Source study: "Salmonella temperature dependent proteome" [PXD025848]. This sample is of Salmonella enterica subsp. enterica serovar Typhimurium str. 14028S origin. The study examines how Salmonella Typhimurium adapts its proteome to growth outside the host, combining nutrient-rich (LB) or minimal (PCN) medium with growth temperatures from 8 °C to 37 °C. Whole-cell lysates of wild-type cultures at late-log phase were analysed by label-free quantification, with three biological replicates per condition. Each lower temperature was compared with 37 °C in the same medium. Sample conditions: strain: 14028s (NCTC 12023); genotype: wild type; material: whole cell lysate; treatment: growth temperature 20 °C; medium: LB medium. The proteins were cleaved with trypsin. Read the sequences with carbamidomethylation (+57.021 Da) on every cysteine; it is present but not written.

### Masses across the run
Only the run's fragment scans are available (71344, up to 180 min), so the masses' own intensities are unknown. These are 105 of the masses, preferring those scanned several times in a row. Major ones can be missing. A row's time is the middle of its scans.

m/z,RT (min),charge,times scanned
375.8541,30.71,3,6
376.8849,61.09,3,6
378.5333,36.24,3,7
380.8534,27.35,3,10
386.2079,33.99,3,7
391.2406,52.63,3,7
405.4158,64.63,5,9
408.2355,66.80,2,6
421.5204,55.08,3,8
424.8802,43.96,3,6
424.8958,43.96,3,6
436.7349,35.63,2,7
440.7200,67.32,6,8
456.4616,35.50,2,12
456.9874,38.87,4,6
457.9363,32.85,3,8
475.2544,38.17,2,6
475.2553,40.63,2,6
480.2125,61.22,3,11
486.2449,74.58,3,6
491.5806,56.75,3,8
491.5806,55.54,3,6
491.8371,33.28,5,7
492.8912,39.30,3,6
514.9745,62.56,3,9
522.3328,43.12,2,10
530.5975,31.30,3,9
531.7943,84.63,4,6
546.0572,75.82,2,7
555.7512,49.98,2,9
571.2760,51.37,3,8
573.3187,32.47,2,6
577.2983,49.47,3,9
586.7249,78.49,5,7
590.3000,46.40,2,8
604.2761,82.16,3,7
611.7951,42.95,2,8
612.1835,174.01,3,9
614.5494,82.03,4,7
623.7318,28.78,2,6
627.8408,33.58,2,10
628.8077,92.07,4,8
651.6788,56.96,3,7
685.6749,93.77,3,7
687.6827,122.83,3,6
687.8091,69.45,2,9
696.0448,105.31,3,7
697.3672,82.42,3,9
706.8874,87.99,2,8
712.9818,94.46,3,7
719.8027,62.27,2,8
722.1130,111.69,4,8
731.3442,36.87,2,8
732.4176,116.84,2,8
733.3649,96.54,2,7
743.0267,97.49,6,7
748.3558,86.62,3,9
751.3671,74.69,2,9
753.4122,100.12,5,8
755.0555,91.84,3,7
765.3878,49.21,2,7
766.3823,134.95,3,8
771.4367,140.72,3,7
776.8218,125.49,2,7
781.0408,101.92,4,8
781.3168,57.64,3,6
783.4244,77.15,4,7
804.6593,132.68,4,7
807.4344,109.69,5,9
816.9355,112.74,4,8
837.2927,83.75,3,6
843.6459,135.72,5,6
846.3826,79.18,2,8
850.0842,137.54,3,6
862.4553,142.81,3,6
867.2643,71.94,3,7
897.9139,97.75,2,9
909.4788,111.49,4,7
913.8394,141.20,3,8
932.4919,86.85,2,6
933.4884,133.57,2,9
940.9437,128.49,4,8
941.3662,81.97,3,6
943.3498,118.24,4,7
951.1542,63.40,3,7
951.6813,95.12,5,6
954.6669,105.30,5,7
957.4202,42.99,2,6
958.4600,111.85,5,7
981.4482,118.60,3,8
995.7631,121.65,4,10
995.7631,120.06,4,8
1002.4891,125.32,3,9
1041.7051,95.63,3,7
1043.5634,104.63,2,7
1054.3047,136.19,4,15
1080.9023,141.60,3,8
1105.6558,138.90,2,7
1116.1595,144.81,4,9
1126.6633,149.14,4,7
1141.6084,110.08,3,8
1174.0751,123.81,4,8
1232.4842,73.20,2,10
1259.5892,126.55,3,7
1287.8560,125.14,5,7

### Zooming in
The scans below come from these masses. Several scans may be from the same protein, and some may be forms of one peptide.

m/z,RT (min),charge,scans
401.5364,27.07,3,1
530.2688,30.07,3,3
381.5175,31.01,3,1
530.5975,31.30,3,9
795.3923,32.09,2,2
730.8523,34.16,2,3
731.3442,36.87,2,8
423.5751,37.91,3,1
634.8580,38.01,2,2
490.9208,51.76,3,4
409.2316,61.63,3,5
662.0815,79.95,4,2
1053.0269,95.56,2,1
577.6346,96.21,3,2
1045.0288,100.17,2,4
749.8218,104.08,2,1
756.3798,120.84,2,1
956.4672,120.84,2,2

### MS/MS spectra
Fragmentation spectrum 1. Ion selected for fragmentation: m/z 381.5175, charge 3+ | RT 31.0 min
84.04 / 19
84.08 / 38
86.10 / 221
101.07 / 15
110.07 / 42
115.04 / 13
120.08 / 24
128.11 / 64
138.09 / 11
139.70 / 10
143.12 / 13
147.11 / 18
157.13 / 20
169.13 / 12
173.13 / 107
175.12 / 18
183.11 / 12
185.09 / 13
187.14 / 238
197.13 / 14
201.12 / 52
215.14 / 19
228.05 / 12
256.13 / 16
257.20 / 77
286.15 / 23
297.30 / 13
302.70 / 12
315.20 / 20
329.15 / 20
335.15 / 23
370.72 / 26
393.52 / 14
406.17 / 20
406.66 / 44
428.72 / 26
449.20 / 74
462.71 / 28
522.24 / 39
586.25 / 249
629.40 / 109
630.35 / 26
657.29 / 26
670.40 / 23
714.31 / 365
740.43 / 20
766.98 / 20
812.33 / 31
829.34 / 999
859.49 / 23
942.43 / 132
Best hit: VTIN[Deamidated]GAHNCR
Certainty: confident
Also possible: none close
Protein: Nucleoid-associated protein YbaB (ybaB, P0A8B8)
Interpreted peaks: 86.10 (Imm-L/I); 110.07 (Imm-H); 173.13 (a2); 175.12 (y1); 183.11 (b2-H2O); 187.14 (int TI-CO); 197.13 (int TI-H2O); 201.12 (b2); 215.14 (int TI); 329.15 (y5++); 335.15 (y2); 406.66 (y7-NH3++); 449.20 (y3); 522.24 (y9++); 586.25 (y4); 657.29 (y5); 714.31 (y6); 829.34 (y7); 942.43 (y8)

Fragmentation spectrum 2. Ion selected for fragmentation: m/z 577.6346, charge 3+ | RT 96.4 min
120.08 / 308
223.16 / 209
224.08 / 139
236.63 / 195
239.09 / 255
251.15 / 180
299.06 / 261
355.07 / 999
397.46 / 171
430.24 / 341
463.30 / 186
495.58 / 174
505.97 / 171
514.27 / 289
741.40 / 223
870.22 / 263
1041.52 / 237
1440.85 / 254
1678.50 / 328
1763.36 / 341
Best hit: HLVIYDEGNLFSAPR
Certainty: fairly confident
Also possible: none close
Protein: Sulfurtransferase (sseA, A0A0F6B4U6)
Interpreted peaks: 120.08 (Imm-F); 223.16 (a2); 251.15 (b2); 430.24 (y4); 463.30 (b4); 741.40 (b6); 1041.52 (b9)

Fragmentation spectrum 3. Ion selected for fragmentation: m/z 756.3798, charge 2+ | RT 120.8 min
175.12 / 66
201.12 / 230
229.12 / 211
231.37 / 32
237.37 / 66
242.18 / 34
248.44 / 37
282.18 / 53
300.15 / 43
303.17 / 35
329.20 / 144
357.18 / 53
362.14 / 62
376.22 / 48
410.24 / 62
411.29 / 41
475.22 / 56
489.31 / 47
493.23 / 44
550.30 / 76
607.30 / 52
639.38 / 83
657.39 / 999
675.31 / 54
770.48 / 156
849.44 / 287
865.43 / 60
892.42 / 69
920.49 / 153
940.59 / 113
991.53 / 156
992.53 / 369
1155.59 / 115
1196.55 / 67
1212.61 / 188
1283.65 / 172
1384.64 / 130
Best hit: unknown
Part of the spectrum fits: LDYTLKPM[Oxidation]DFSGIIPALQTK/3 at m/z 756.41, with 229.12 (b2); 376.22 (y3); 493.23 (b4); 657.39 (y6); 770.48 (y7); 1384.64 (b12)

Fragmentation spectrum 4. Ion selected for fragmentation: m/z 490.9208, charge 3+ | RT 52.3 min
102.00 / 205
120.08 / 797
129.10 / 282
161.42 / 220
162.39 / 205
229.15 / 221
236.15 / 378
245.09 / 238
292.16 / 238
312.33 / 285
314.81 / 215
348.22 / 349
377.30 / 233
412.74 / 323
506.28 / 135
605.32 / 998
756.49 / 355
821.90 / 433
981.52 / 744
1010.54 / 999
Best hit: FNAQADEPRPGLR
Certainty: fairly confident
Also possible: none close
Protein: Sulfurtransferase (sseA, A0A0F6B4U6)
Interpreted peaks: 120.08 (Imm-F); 245.09 (b2-NH3); 348.22 (y6++); 412.74 (y7++); 605.32 (y11++); 1010.54 (y9)

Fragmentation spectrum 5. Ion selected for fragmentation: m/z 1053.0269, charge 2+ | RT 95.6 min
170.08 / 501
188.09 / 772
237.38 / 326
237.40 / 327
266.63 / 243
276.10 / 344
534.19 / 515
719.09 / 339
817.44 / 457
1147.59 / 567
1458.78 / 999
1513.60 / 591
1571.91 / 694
Best hit: M[Oxidation]QEEIAQLEVTGESGAGLVK
Certainty: tentative
Also possible: none close
Protein: Nucleoid-associated protein YbaB (ybaB, P0A8B8), if the peptide is right
Interpreted peaks: 276.10 (b2); 534.19 (b4); 817.44 (y9); 1458.78 (y15)

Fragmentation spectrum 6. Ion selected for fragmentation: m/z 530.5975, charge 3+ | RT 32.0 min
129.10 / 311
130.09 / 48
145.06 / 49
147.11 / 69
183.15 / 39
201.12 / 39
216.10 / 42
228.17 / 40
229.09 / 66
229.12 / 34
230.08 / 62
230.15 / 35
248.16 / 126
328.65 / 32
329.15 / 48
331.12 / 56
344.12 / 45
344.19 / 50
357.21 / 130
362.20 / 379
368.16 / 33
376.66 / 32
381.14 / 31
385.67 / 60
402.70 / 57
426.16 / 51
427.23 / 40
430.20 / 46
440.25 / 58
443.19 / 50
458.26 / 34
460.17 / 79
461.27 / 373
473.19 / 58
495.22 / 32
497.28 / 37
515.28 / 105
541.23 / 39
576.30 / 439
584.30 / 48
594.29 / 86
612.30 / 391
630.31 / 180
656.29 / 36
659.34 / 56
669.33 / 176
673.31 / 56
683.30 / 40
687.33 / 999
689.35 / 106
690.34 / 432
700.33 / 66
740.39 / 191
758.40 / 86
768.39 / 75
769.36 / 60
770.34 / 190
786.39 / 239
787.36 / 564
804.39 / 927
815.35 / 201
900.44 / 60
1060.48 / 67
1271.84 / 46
Best hit: KVETGN[Deamidated]GVNNDVNTK
Certainty: confident
Also possible: none close
Protein: Secreted protein (GBW17_20870, A0A6Y1M681)
Interpreted peaks: 129.10 (y1-H2O); 130.09 (y1-NH3); 147.11 (y1); 201.12 (int VE-CO); 216.10 (int NT); 228.17 (b2); 229.09 (int NN); 229.12 (int VE); 230.08 (int ND); 230.15 (y2-H2O); 248.16 (y2); 329.15 (int NDV); 331.12 (int TGN[Deamidated]G); 344.12 (int NND); 344.19 (y3-H2O); 357.21 (b3); 362.20 (y3); 402.70 (y7++); 430.20 (int DVNT); 440.25 (b4-H2O); 443.19 (int VNND); 458.26 (b4); 461.27 (y4); 497.28 (b5-H2O); 515.28 (b5); 576.30 (y5); 612.30 (b6-H2O); 630.31 (b6); 659.34 (a7); 669.33 (b7-H2O); 673.31 (y6-NH3); 687.33 (b7); 690.34 (y6); 758.40 (a8); 768.39 (b8-H2O); 786.39 (b8); 787.36 (y7-NH3); 804.39 (y7); 900.44 (b9)

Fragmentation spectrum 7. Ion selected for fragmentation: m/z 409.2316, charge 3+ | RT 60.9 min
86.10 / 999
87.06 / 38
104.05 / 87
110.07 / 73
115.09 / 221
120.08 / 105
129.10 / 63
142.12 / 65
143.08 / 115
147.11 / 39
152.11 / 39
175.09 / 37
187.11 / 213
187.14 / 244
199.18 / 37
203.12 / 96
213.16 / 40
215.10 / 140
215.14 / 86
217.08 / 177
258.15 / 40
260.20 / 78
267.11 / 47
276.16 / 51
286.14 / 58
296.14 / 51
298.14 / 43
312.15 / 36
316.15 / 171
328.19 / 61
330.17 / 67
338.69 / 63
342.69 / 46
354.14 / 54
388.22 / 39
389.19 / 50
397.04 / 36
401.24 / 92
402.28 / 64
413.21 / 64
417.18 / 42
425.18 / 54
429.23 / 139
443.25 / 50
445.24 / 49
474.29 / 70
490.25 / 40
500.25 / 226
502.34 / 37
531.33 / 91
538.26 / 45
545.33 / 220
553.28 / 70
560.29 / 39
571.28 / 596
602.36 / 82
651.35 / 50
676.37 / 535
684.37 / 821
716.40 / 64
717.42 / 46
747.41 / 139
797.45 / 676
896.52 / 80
Best hit: LTDVLLASHEK
Certainty: confident
Also possible: none close
Protein: Sulfurtransferase (sseA, A0A0F6B4U6)
Interpreted peaks: 86.10 (Imm-L/I); 110.07 (Imm-H); 129.10 (y1-H2O); 147.11 (y1); 187.11 (int DV-CO); 187.14 (a2); 213.16 (int VL); 215.10 (int DV); 215.14 (b2); 217.08 (int TD); 258.15 (y2-H2O); 276.16 (y2); 286.14 (y5++); 296.14 (int ASH); 298.14 (int TDV-H2O); 312.15 (b3-H2O); 316.15 (int TDV); 328.19 (int DVL); 330.17 (b3); 342.69 (y6++); 354.14 (int SHE); 401.24 (a4); 413.21 (y3); 425.18 (int ASHE); 429.23 (b4); 500.25 (y4); 553.28 (y5-H2O); 571.28 (y5); 684.37 (y6); 797.45 (y7); 896.52 (y8)
Further peaks fit a co-eluting peptide: AAMADVLK/2 at m/z 409.73, with 143.08 (b2); 260.20 (y2); 474.29 (y4); 545.33 (y5); 676.37 (y6); 747.41 (y7)

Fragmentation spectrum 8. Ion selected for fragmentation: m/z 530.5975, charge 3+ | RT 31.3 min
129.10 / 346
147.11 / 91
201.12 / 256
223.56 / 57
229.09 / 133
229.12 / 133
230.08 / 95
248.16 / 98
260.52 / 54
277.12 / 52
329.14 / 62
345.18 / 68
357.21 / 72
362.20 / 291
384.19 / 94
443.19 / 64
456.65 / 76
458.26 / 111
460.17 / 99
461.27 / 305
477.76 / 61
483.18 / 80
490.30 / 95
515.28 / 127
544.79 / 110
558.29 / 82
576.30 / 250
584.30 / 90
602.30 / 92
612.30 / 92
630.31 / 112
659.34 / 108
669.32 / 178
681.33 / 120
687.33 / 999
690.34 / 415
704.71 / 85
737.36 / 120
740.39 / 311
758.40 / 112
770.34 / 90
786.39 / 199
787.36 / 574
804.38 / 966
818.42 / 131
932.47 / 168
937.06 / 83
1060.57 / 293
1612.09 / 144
Same precursor as scan 6. The peaks in common include scan 6's b8, y1, y2, y3, y4, y5, y6 and y7.
Best hit: KVETGN[Deamidated]GVNNDVNTK
Certainty: confident
Also possible: none close
Protein: Secreted protein (GBW17_20870, A0A6Y1M681)
Interpreted peaks: 129.10 (y1-H2O); 147.11 (y1); 201.12 (int VE-CO); 229.09 (int NN); 229.12 (int VE); 230.08 (int ND); 248.16 (y2); 329.14 (int NDV); 345.18 (y3-NH3); 357.21 (b3); 362.20 (y3); 443.19 (int VNND); 458.26 (b4); 461.27 (y4); 515.28 (b5); 558.29 (y5-H2O); 576.30 (y5); 612.30 (b6-H2O); 630.31 (b6); 659.34 (a7); 669.32 (b7-H2O); 687.33 (b7); 690.34 (y6); 758.40 (a8); 786.39 (b8); 787.36 (y7-NH3); 804.38 (y7)

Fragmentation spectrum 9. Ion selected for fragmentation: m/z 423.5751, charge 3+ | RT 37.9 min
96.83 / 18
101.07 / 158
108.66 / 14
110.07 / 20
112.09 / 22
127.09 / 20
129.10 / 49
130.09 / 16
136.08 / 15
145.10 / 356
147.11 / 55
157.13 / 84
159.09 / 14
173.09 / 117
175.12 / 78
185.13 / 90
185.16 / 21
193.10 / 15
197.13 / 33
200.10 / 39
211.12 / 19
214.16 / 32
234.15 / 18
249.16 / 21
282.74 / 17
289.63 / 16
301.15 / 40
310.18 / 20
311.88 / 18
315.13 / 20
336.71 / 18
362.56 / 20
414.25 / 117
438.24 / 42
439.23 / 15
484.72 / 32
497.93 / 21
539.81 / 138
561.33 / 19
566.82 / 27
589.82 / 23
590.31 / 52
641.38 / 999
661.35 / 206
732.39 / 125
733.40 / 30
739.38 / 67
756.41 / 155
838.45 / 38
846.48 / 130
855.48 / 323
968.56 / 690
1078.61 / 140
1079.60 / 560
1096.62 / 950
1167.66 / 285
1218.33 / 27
Best hit: TAQIVDARPAAR
Certainty: confident
Also possible: none close
Protein: Sulfurtransferase (sseA, A0A0F6B4U6)
Interpreted peaks: 101.07 (Imm-Q); 112.09 (Imm-R-NH3); 145.10 (a2); 173.09 (b2); 175.12 (y1); 200.10 (int AQ); 301.15 (b3); 414.25 (y4); 539.81 (y10-H2O++); 641.38 (y6); 739.38 (y7-NH3); 756.41 (y7); 838.45 (b8-NH3); 968.56 (y9); 1078.61 (y10-H2O); 1079.60 (y10-NH3); 1096.62 (y10); 1167.66 (y11)

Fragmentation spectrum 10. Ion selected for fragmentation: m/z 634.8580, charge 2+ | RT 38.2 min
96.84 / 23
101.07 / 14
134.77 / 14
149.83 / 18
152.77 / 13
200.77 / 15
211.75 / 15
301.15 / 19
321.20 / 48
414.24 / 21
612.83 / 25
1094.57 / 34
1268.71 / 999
Best hit: TAQIVDARPAAR
Certainty: fairly confident
Also possible: none close
Protein: Sulfurtransferase (sseA, A0A0F6B4U6)
Interpreted peaks: 101.07 (Imm-Q); 301.15 (b3); 321.20 (y6++); 414.24 (b4); 1268.71 (precursor)

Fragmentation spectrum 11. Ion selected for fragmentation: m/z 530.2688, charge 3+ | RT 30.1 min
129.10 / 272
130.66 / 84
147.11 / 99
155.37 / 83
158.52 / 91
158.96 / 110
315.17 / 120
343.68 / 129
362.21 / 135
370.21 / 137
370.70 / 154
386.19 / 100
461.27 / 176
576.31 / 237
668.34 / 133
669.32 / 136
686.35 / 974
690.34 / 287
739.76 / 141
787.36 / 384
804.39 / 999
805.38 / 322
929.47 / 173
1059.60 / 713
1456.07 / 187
Relative to scan 6, this peptide measures about 0.99 Da lighter. Recurring here: scan 6's y1, y3, y4, y5, y6 and y7. Moved by the same mass: scan 6's b7 to 686.35.
Best hit: KVETGNGVNNDVNTK
Certainty: confident
Also possible: none close
Protein: Secreted protein (GBW17_20870, A0A6Y1M681)
Interpreted peaks: 129.10 (y1-H2O); 147.11 (y1); 315.17 (b6++); 343.68 (b7++); 362.21 (y3); 461.27 (y4); 576.31 (y5); 668.34 (b7-H2O); 669.32 (b7-NH3); 686.35 (b7); 690.34 (y6); 787.36 (y7-NH3); 804.39 (y7)

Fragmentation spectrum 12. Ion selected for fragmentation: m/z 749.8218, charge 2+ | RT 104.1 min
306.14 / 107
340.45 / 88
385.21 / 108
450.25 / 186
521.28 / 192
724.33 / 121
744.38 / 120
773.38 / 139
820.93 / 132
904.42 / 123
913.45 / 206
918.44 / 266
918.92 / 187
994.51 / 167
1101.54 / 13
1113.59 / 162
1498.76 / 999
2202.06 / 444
Best hit: no confident match

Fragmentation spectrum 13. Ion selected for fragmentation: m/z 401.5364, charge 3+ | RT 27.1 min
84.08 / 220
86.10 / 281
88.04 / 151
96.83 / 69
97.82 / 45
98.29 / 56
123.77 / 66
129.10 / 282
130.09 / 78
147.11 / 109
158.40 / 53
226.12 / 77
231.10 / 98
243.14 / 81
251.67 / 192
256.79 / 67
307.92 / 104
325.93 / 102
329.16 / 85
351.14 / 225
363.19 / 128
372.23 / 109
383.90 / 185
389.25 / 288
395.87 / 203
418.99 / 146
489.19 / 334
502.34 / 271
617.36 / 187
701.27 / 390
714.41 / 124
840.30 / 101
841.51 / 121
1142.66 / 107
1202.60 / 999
Best hit: DGRCPDINKK
Certainty: confident
Also possible: none close
Protein: Secreted protein (GBW17_20870, A0A6Y1M681)
Interpreted peaks: 84.08 (Imm-K-NH3); 86.10 (Imm-L/I); 88.04 (a1); 129.10 (y1-H2O); 130.09 (y1-NH3); 147.11 (y1); 243.14 (int NK); 251.67 (y4++); 329.16 (b3); 351.14 (b6++); 363.19 (y9+++); 372.23 (y3-NH3); 389.25 (y3); 395.87 (precursor-NH3+++); 489.19 (b4); 502.34 (y4); 617.36 (y5); 701.27 (b6); 714.41 (y6); 1202.60 (precursor)

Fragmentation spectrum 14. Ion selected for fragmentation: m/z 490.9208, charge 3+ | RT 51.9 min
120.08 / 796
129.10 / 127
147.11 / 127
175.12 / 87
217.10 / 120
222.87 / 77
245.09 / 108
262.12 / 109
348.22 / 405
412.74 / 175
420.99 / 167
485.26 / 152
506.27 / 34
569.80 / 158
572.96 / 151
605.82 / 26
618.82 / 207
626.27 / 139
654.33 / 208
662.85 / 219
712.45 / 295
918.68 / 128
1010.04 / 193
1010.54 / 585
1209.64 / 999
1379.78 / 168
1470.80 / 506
The same precursor as scan 4 and at about the same time. The peaks in common include that scan's y6++, y7++ and y9.
Best hit: FNAQADEPRPGLR
Certainty: confident
Also possible: none close
Protein: Sulfurtransferase (sseA, A0A0F6B4U6)
Interpreted peaks: 120.08 (Imm-F); 175.12 (y1); 245.09 (b2-NH3); 262.12 (b2); 348.22 (y6++); 412.74 (y7++); 569.80 (y10++); 1010.54 (y9); 1209.64 (y11)

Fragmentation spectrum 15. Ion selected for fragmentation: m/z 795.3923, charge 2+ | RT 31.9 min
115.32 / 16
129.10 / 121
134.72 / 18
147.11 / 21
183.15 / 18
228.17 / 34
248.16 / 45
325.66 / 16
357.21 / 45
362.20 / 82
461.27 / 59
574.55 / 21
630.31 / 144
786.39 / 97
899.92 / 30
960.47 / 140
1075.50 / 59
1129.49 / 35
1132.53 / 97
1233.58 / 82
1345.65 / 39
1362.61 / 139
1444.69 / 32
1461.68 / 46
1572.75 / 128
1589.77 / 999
Same neutral mass as scan 6, in a different charge state and at about the same time. Recurring here: that scan's b2, b3, b6, b8, y1, y2, y3 and y4.
Best hit: KVETGN[Deamidated]GVNNDVNTK
Certainty: confident
Also possible: none close
Protein: Secreted protein (GBW17_20870, A0A6Y1M681)
Interpreted peaks: 129.10 (y1-H2O); 147.11 (y1); 228.17 (b2); 248.16 (y2); 357.21 (b3); 362.20 (y3); 461.27 (y4); 630.31 (b6); 786.39 (b8); 960.47 (y9); 1075.50 (y10); 1129.49 (b11); 1132.53 (y11); 1233.58 (y12); 1362.61 (y13); 1461.68 (y14); 1589.77 (precursor)

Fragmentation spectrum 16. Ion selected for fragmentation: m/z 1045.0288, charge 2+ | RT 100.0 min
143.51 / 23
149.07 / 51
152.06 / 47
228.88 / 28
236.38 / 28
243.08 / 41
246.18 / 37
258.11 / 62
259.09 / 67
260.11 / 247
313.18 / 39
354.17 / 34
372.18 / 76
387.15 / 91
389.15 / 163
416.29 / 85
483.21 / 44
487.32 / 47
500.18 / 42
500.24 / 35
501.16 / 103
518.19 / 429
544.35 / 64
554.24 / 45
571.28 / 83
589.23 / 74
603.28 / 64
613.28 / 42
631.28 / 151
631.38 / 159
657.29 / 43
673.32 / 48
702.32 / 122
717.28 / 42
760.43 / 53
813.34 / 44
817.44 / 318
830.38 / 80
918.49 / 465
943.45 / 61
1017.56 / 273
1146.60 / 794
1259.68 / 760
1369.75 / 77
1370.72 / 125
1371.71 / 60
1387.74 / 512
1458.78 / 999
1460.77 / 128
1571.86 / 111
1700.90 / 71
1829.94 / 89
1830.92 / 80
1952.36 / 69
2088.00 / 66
Best hit: MQEEIAQLEVTGESGAGLVK
Certainty: confident
Also possible: none close
Protein: Nucleoid-associated protein YbaB (ybaB, P0A8B8)
Interpreted peaks: 243.08 (b2-NH3); 246.18 (y2); 258.11 (int QE); 259.09 (int EE); 260.11 (b2); 354.17 (int EEI-H2O); 372.18 (int EEI); 387.15 (int QEE); 389.15 (b3); 416.29 (y4); 487.32 (y5); 500.18 (b4-H2O); 500.24 (int QEEI); 501.16 (b4-NH3); 518.19 (b4); 544.35 (y6); 603.28 (a5); 613.28 (b5-H2O); 631.28 (b5); 631.38 (y7); 702.32 (b6); 760.43 (y8); 813.34 (b7-NH3); 817.44 (y9); 830.38 (b7); 918.49 (y10); 943.45 (b8); 1017.56 (y11); 1146.60 (y12); 1259.68 (y13); 1369.75 (y14-H2O); 1370.72 (y14-NH3); 1387.74 (y14); 1458.78 (y15); 1571.86 (y16); 1700.90 (y17); 1829.94 (y18)

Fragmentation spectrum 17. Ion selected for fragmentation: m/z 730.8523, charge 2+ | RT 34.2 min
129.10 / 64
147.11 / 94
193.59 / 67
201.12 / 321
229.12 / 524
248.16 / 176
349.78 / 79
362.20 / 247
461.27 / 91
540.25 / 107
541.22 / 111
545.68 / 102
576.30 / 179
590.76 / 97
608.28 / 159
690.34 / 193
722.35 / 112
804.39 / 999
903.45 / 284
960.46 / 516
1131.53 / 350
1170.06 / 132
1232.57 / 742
Against scan 11, the neutral mass is about 128.09 Da lighter. The peaks in common include that scan's y1, y3, y4, y5, y6 and y7.
Best hit: VETGNGVNNDVNTK
Certainty: confident
Also possible: none close
Protein: Secreted protein (GBW17_20870, A0A6Y1M681)
Interpreted peaks: 129.10 (y1-H2O); 147.11 (y1); 201.12 (a2); 229.12 (b2); 248.16 (y2); 362.20 (y3); 461.27 (y4); 540.25 (b6-H2O); 541.22 (b6-NH3); 576.30 (y5); 608.28 (y12-NH3++); 690.34 (y6); 804.39 (y7); 903.45 (y8); 960.46 (y9); 1131.53 (y11); 1232.57 (y12)

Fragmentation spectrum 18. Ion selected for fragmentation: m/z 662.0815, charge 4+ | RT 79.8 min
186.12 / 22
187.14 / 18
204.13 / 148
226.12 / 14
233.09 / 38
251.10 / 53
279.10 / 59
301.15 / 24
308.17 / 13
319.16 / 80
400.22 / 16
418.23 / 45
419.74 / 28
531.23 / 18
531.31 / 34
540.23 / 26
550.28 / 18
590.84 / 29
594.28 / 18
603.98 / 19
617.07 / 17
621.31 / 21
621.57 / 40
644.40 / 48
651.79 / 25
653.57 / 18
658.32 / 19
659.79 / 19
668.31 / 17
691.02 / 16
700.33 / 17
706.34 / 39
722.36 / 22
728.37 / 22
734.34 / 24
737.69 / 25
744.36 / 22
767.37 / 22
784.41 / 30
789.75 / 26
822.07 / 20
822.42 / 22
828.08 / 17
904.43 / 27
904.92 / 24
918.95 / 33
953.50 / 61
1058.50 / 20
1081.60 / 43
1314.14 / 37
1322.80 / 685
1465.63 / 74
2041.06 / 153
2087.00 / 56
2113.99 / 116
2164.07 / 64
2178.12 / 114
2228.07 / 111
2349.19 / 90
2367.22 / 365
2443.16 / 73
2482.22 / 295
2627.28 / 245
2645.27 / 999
Best hit: unknown

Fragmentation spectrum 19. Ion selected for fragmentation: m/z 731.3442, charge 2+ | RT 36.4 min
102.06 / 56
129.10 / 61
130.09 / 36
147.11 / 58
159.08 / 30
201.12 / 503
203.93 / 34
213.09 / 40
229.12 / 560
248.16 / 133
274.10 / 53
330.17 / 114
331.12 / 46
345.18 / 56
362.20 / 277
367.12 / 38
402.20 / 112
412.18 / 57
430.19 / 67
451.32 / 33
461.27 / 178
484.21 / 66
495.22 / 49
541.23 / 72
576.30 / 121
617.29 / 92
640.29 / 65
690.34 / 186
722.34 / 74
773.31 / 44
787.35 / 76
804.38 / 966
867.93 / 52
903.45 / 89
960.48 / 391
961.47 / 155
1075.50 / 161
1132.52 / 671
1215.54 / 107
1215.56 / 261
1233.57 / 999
Relative to scan 17, the neutral mass is about 0.98 Da heavier. The peaks in common include scan 17's y2, y3, y4, y5, y6, y7, y8 and y9. Moved by the same mass: scan 17's y11 to 1132.52, y12 to 1233.57.
Best hit: VETGN[Deamidated]GVNNDVNTK
Certainty: confident
Also possible: none close
Protein: Secreted protein (GBW17_20870, A0A6Y1M681)
Interpreted peaks: 102.06 (Imm-E); 129.10 (y1-H2O); 130.09 (y1-NH3); 147.11 (y1); 159.08 (int TG); 201.12 (a2); 229.12 (b2); 248.16 (y2); 274.10 (int TGN[Deamidated]); 330.17 (b3); 331.12 (int TGN[Deamidated]G); 345.18 (y3-NH3); 362.20 (y3); 430.19 (int DVNT); 461.27 (y4); 484.21 (b5-H2O); 541.23 (b6-H2O); 576.30 (y5); 617.29 (y12++); 640.29 (b7-H2O); 690.34 (y6); 722.34 (precursor-H2O++); 787.35 (y7-NH3); 804.38 (y7); 903.45 (y8); 960.48 (y9); 1075.50 (y10); 1132.52 (y11); 1215.56 (y12-H2O); 1233.57 (y12)

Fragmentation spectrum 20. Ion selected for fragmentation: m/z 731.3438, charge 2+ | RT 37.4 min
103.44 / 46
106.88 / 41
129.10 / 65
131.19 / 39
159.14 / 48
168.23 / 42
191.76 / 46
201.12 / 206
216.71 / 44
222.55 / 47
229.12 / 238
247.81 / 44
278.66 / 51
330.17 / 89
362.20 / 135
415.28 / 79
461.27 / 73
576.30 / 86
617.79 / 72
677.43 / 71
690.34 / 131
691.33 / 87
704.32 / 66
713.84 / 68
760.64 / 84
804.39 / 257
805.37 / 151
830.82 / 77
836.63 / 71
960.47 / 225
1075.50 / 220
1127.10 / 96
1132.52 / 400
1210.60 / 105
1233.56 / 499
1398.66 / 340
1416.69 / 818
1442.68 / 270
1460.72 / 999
The same precursor as scan 19. Recurring here: that scan's y4, y5, y6, y7, y9, y10, y11 and y12.
Best hit: VETGN[Deamidated]GVNNDVNTK
Certainty: confident
Also possible: none close
Protein: Secreted protein (GBW17_20870, A0A6Y1M681)
Interpreted peaks: 129.10 (y1-H2O); 201.12 (a2); 229.12 (b2); 330.17 (b3); 362.20 (y3); 461.27 (y4); 576.30 (y5); 690.34 (y6); 804.39 (y7); 960.47 (y9); 1075.50 (y10); 1132.52 (y11); 1233.56 (y12)

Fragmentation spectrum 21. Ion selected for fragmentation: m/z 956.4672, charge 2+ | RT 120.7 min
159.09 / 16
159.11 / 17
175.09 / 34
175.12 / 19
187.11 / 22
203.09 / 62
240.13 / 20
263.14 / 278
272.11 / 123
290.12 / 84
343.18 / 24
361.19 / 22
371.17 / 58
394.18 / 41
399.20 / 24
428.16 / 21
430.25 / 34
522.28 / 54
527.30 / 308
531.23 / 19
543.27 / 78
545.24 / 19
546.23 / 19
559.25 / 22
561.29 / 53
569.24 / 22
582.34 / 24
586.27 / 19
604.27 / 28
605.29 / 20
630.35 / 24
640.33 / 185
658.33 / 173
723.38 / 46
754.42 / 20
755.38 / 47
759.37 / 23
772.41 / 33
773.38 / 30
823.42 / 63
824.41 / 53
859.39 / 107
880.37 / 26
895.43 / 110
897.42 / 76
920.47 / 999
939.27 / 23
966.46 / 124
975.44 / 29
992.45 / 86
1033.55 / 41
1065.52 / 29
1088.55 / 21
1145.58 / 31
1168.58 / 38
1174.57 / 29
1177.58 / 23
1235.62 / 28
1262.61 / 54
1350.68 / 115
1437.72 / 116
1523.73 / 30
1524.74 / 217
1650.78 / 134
Best hit: MASVSSGMQLPPGFKMPF
Certainty: confident
Also possible: none close
Protein: Nucleoid-associated protein YbaB (ybaB, P0A8B8)
Interpreted peaks: 159.11 (int SV-CO); 175.09 (a2); 187.11 (int SV); 203.09 (b2); 263.14 (y2); 272.11 (b3-H2O); 290.12 (b3); 371.17 (b4-H2O); 394.18 (y3); 399.20 (int PPGF); 430.25 (int PGFK); 522.28 (y4); 527.30 (int PPGFK); 545.24 (b6-H2O); 561.29 (int PGFKM); 658.33 (int PPGFKM); 823.42 (y7); 920.47 (y8); 992.45 (b10); 1033.55 (y9); 1523.73 (y14)

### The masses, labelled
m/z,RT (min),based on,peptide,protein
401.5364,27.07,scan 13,DGRCPDINKK,Secreted protein (A0A6Y1M681)
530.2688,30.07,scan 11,KVETGNGVNNDVNTK,Secreted protein (A0A6Y1M681)
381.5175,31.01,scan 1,VTIN[Deamidated]GAHNCR,ybaB
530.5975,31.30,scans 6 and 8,KVETGN[Deamidated]GVNNDVNTK,Secreted protein (A0A6Y1M681)
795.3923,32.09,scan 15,KVETGN[Deamidated]GVNNDVNTK,Secreted protein (A0A6Y1M681)
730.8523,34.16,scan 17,VETGNGVNNDVNTK,Secreted protein (A0A6Y1M681)
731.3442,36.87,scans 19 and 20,VETGN[Deamidated]GVNNDVNTK,Secreted protein (A0A6Y1M681)
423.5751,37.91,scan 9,TAQIVDARPAAR,sseA
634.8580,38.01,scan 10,TAQIVDARPAAR,sseA
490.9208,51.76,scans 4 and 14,FNAQADEPRPGLR,sseA
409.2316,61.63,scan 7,LTDVLLASHEK,sseA
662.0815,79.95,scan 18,unknown,-
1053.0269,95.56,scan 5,M[Oxidation]QEEIAQLEVTGESGAGLVK (uncertain),"ybaB, if the peptide is right"
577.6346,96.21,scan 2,HLVIYDEGNLFSAPR,sseA
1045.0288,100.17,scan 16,MQEEIAQLEVTGESGAGLVK,ybaB
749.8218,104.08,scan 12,unknown,-
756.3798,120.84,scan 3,unknown,-
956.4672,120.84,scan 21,MASVSSGMQLPPGFKMPF,ybaB

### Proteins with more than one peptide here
- Scans 1, 16 and 21: 3 peptides of Nucleoid-associated protein YbaB (ybaB, P0A8B8). These scans cover residues 24-53 and 92-109 of its 109 residues. Scan 5 may belong here too.
- Scans 2, 4, 7, 9, 10 and 14: 4 peptides of Sulfurtransferase (sseA, A0A0F6B4U6). These scans cover residues 89-103 and 157-192 of its 280 residues.
- Scans 6, 8, 11, 13, 15, 17, 19 and 20: 3 peptides of Secreted protein (GBW17_20870, A0A6Y1M681). These scans cover residues 99-122 of its 128 residues.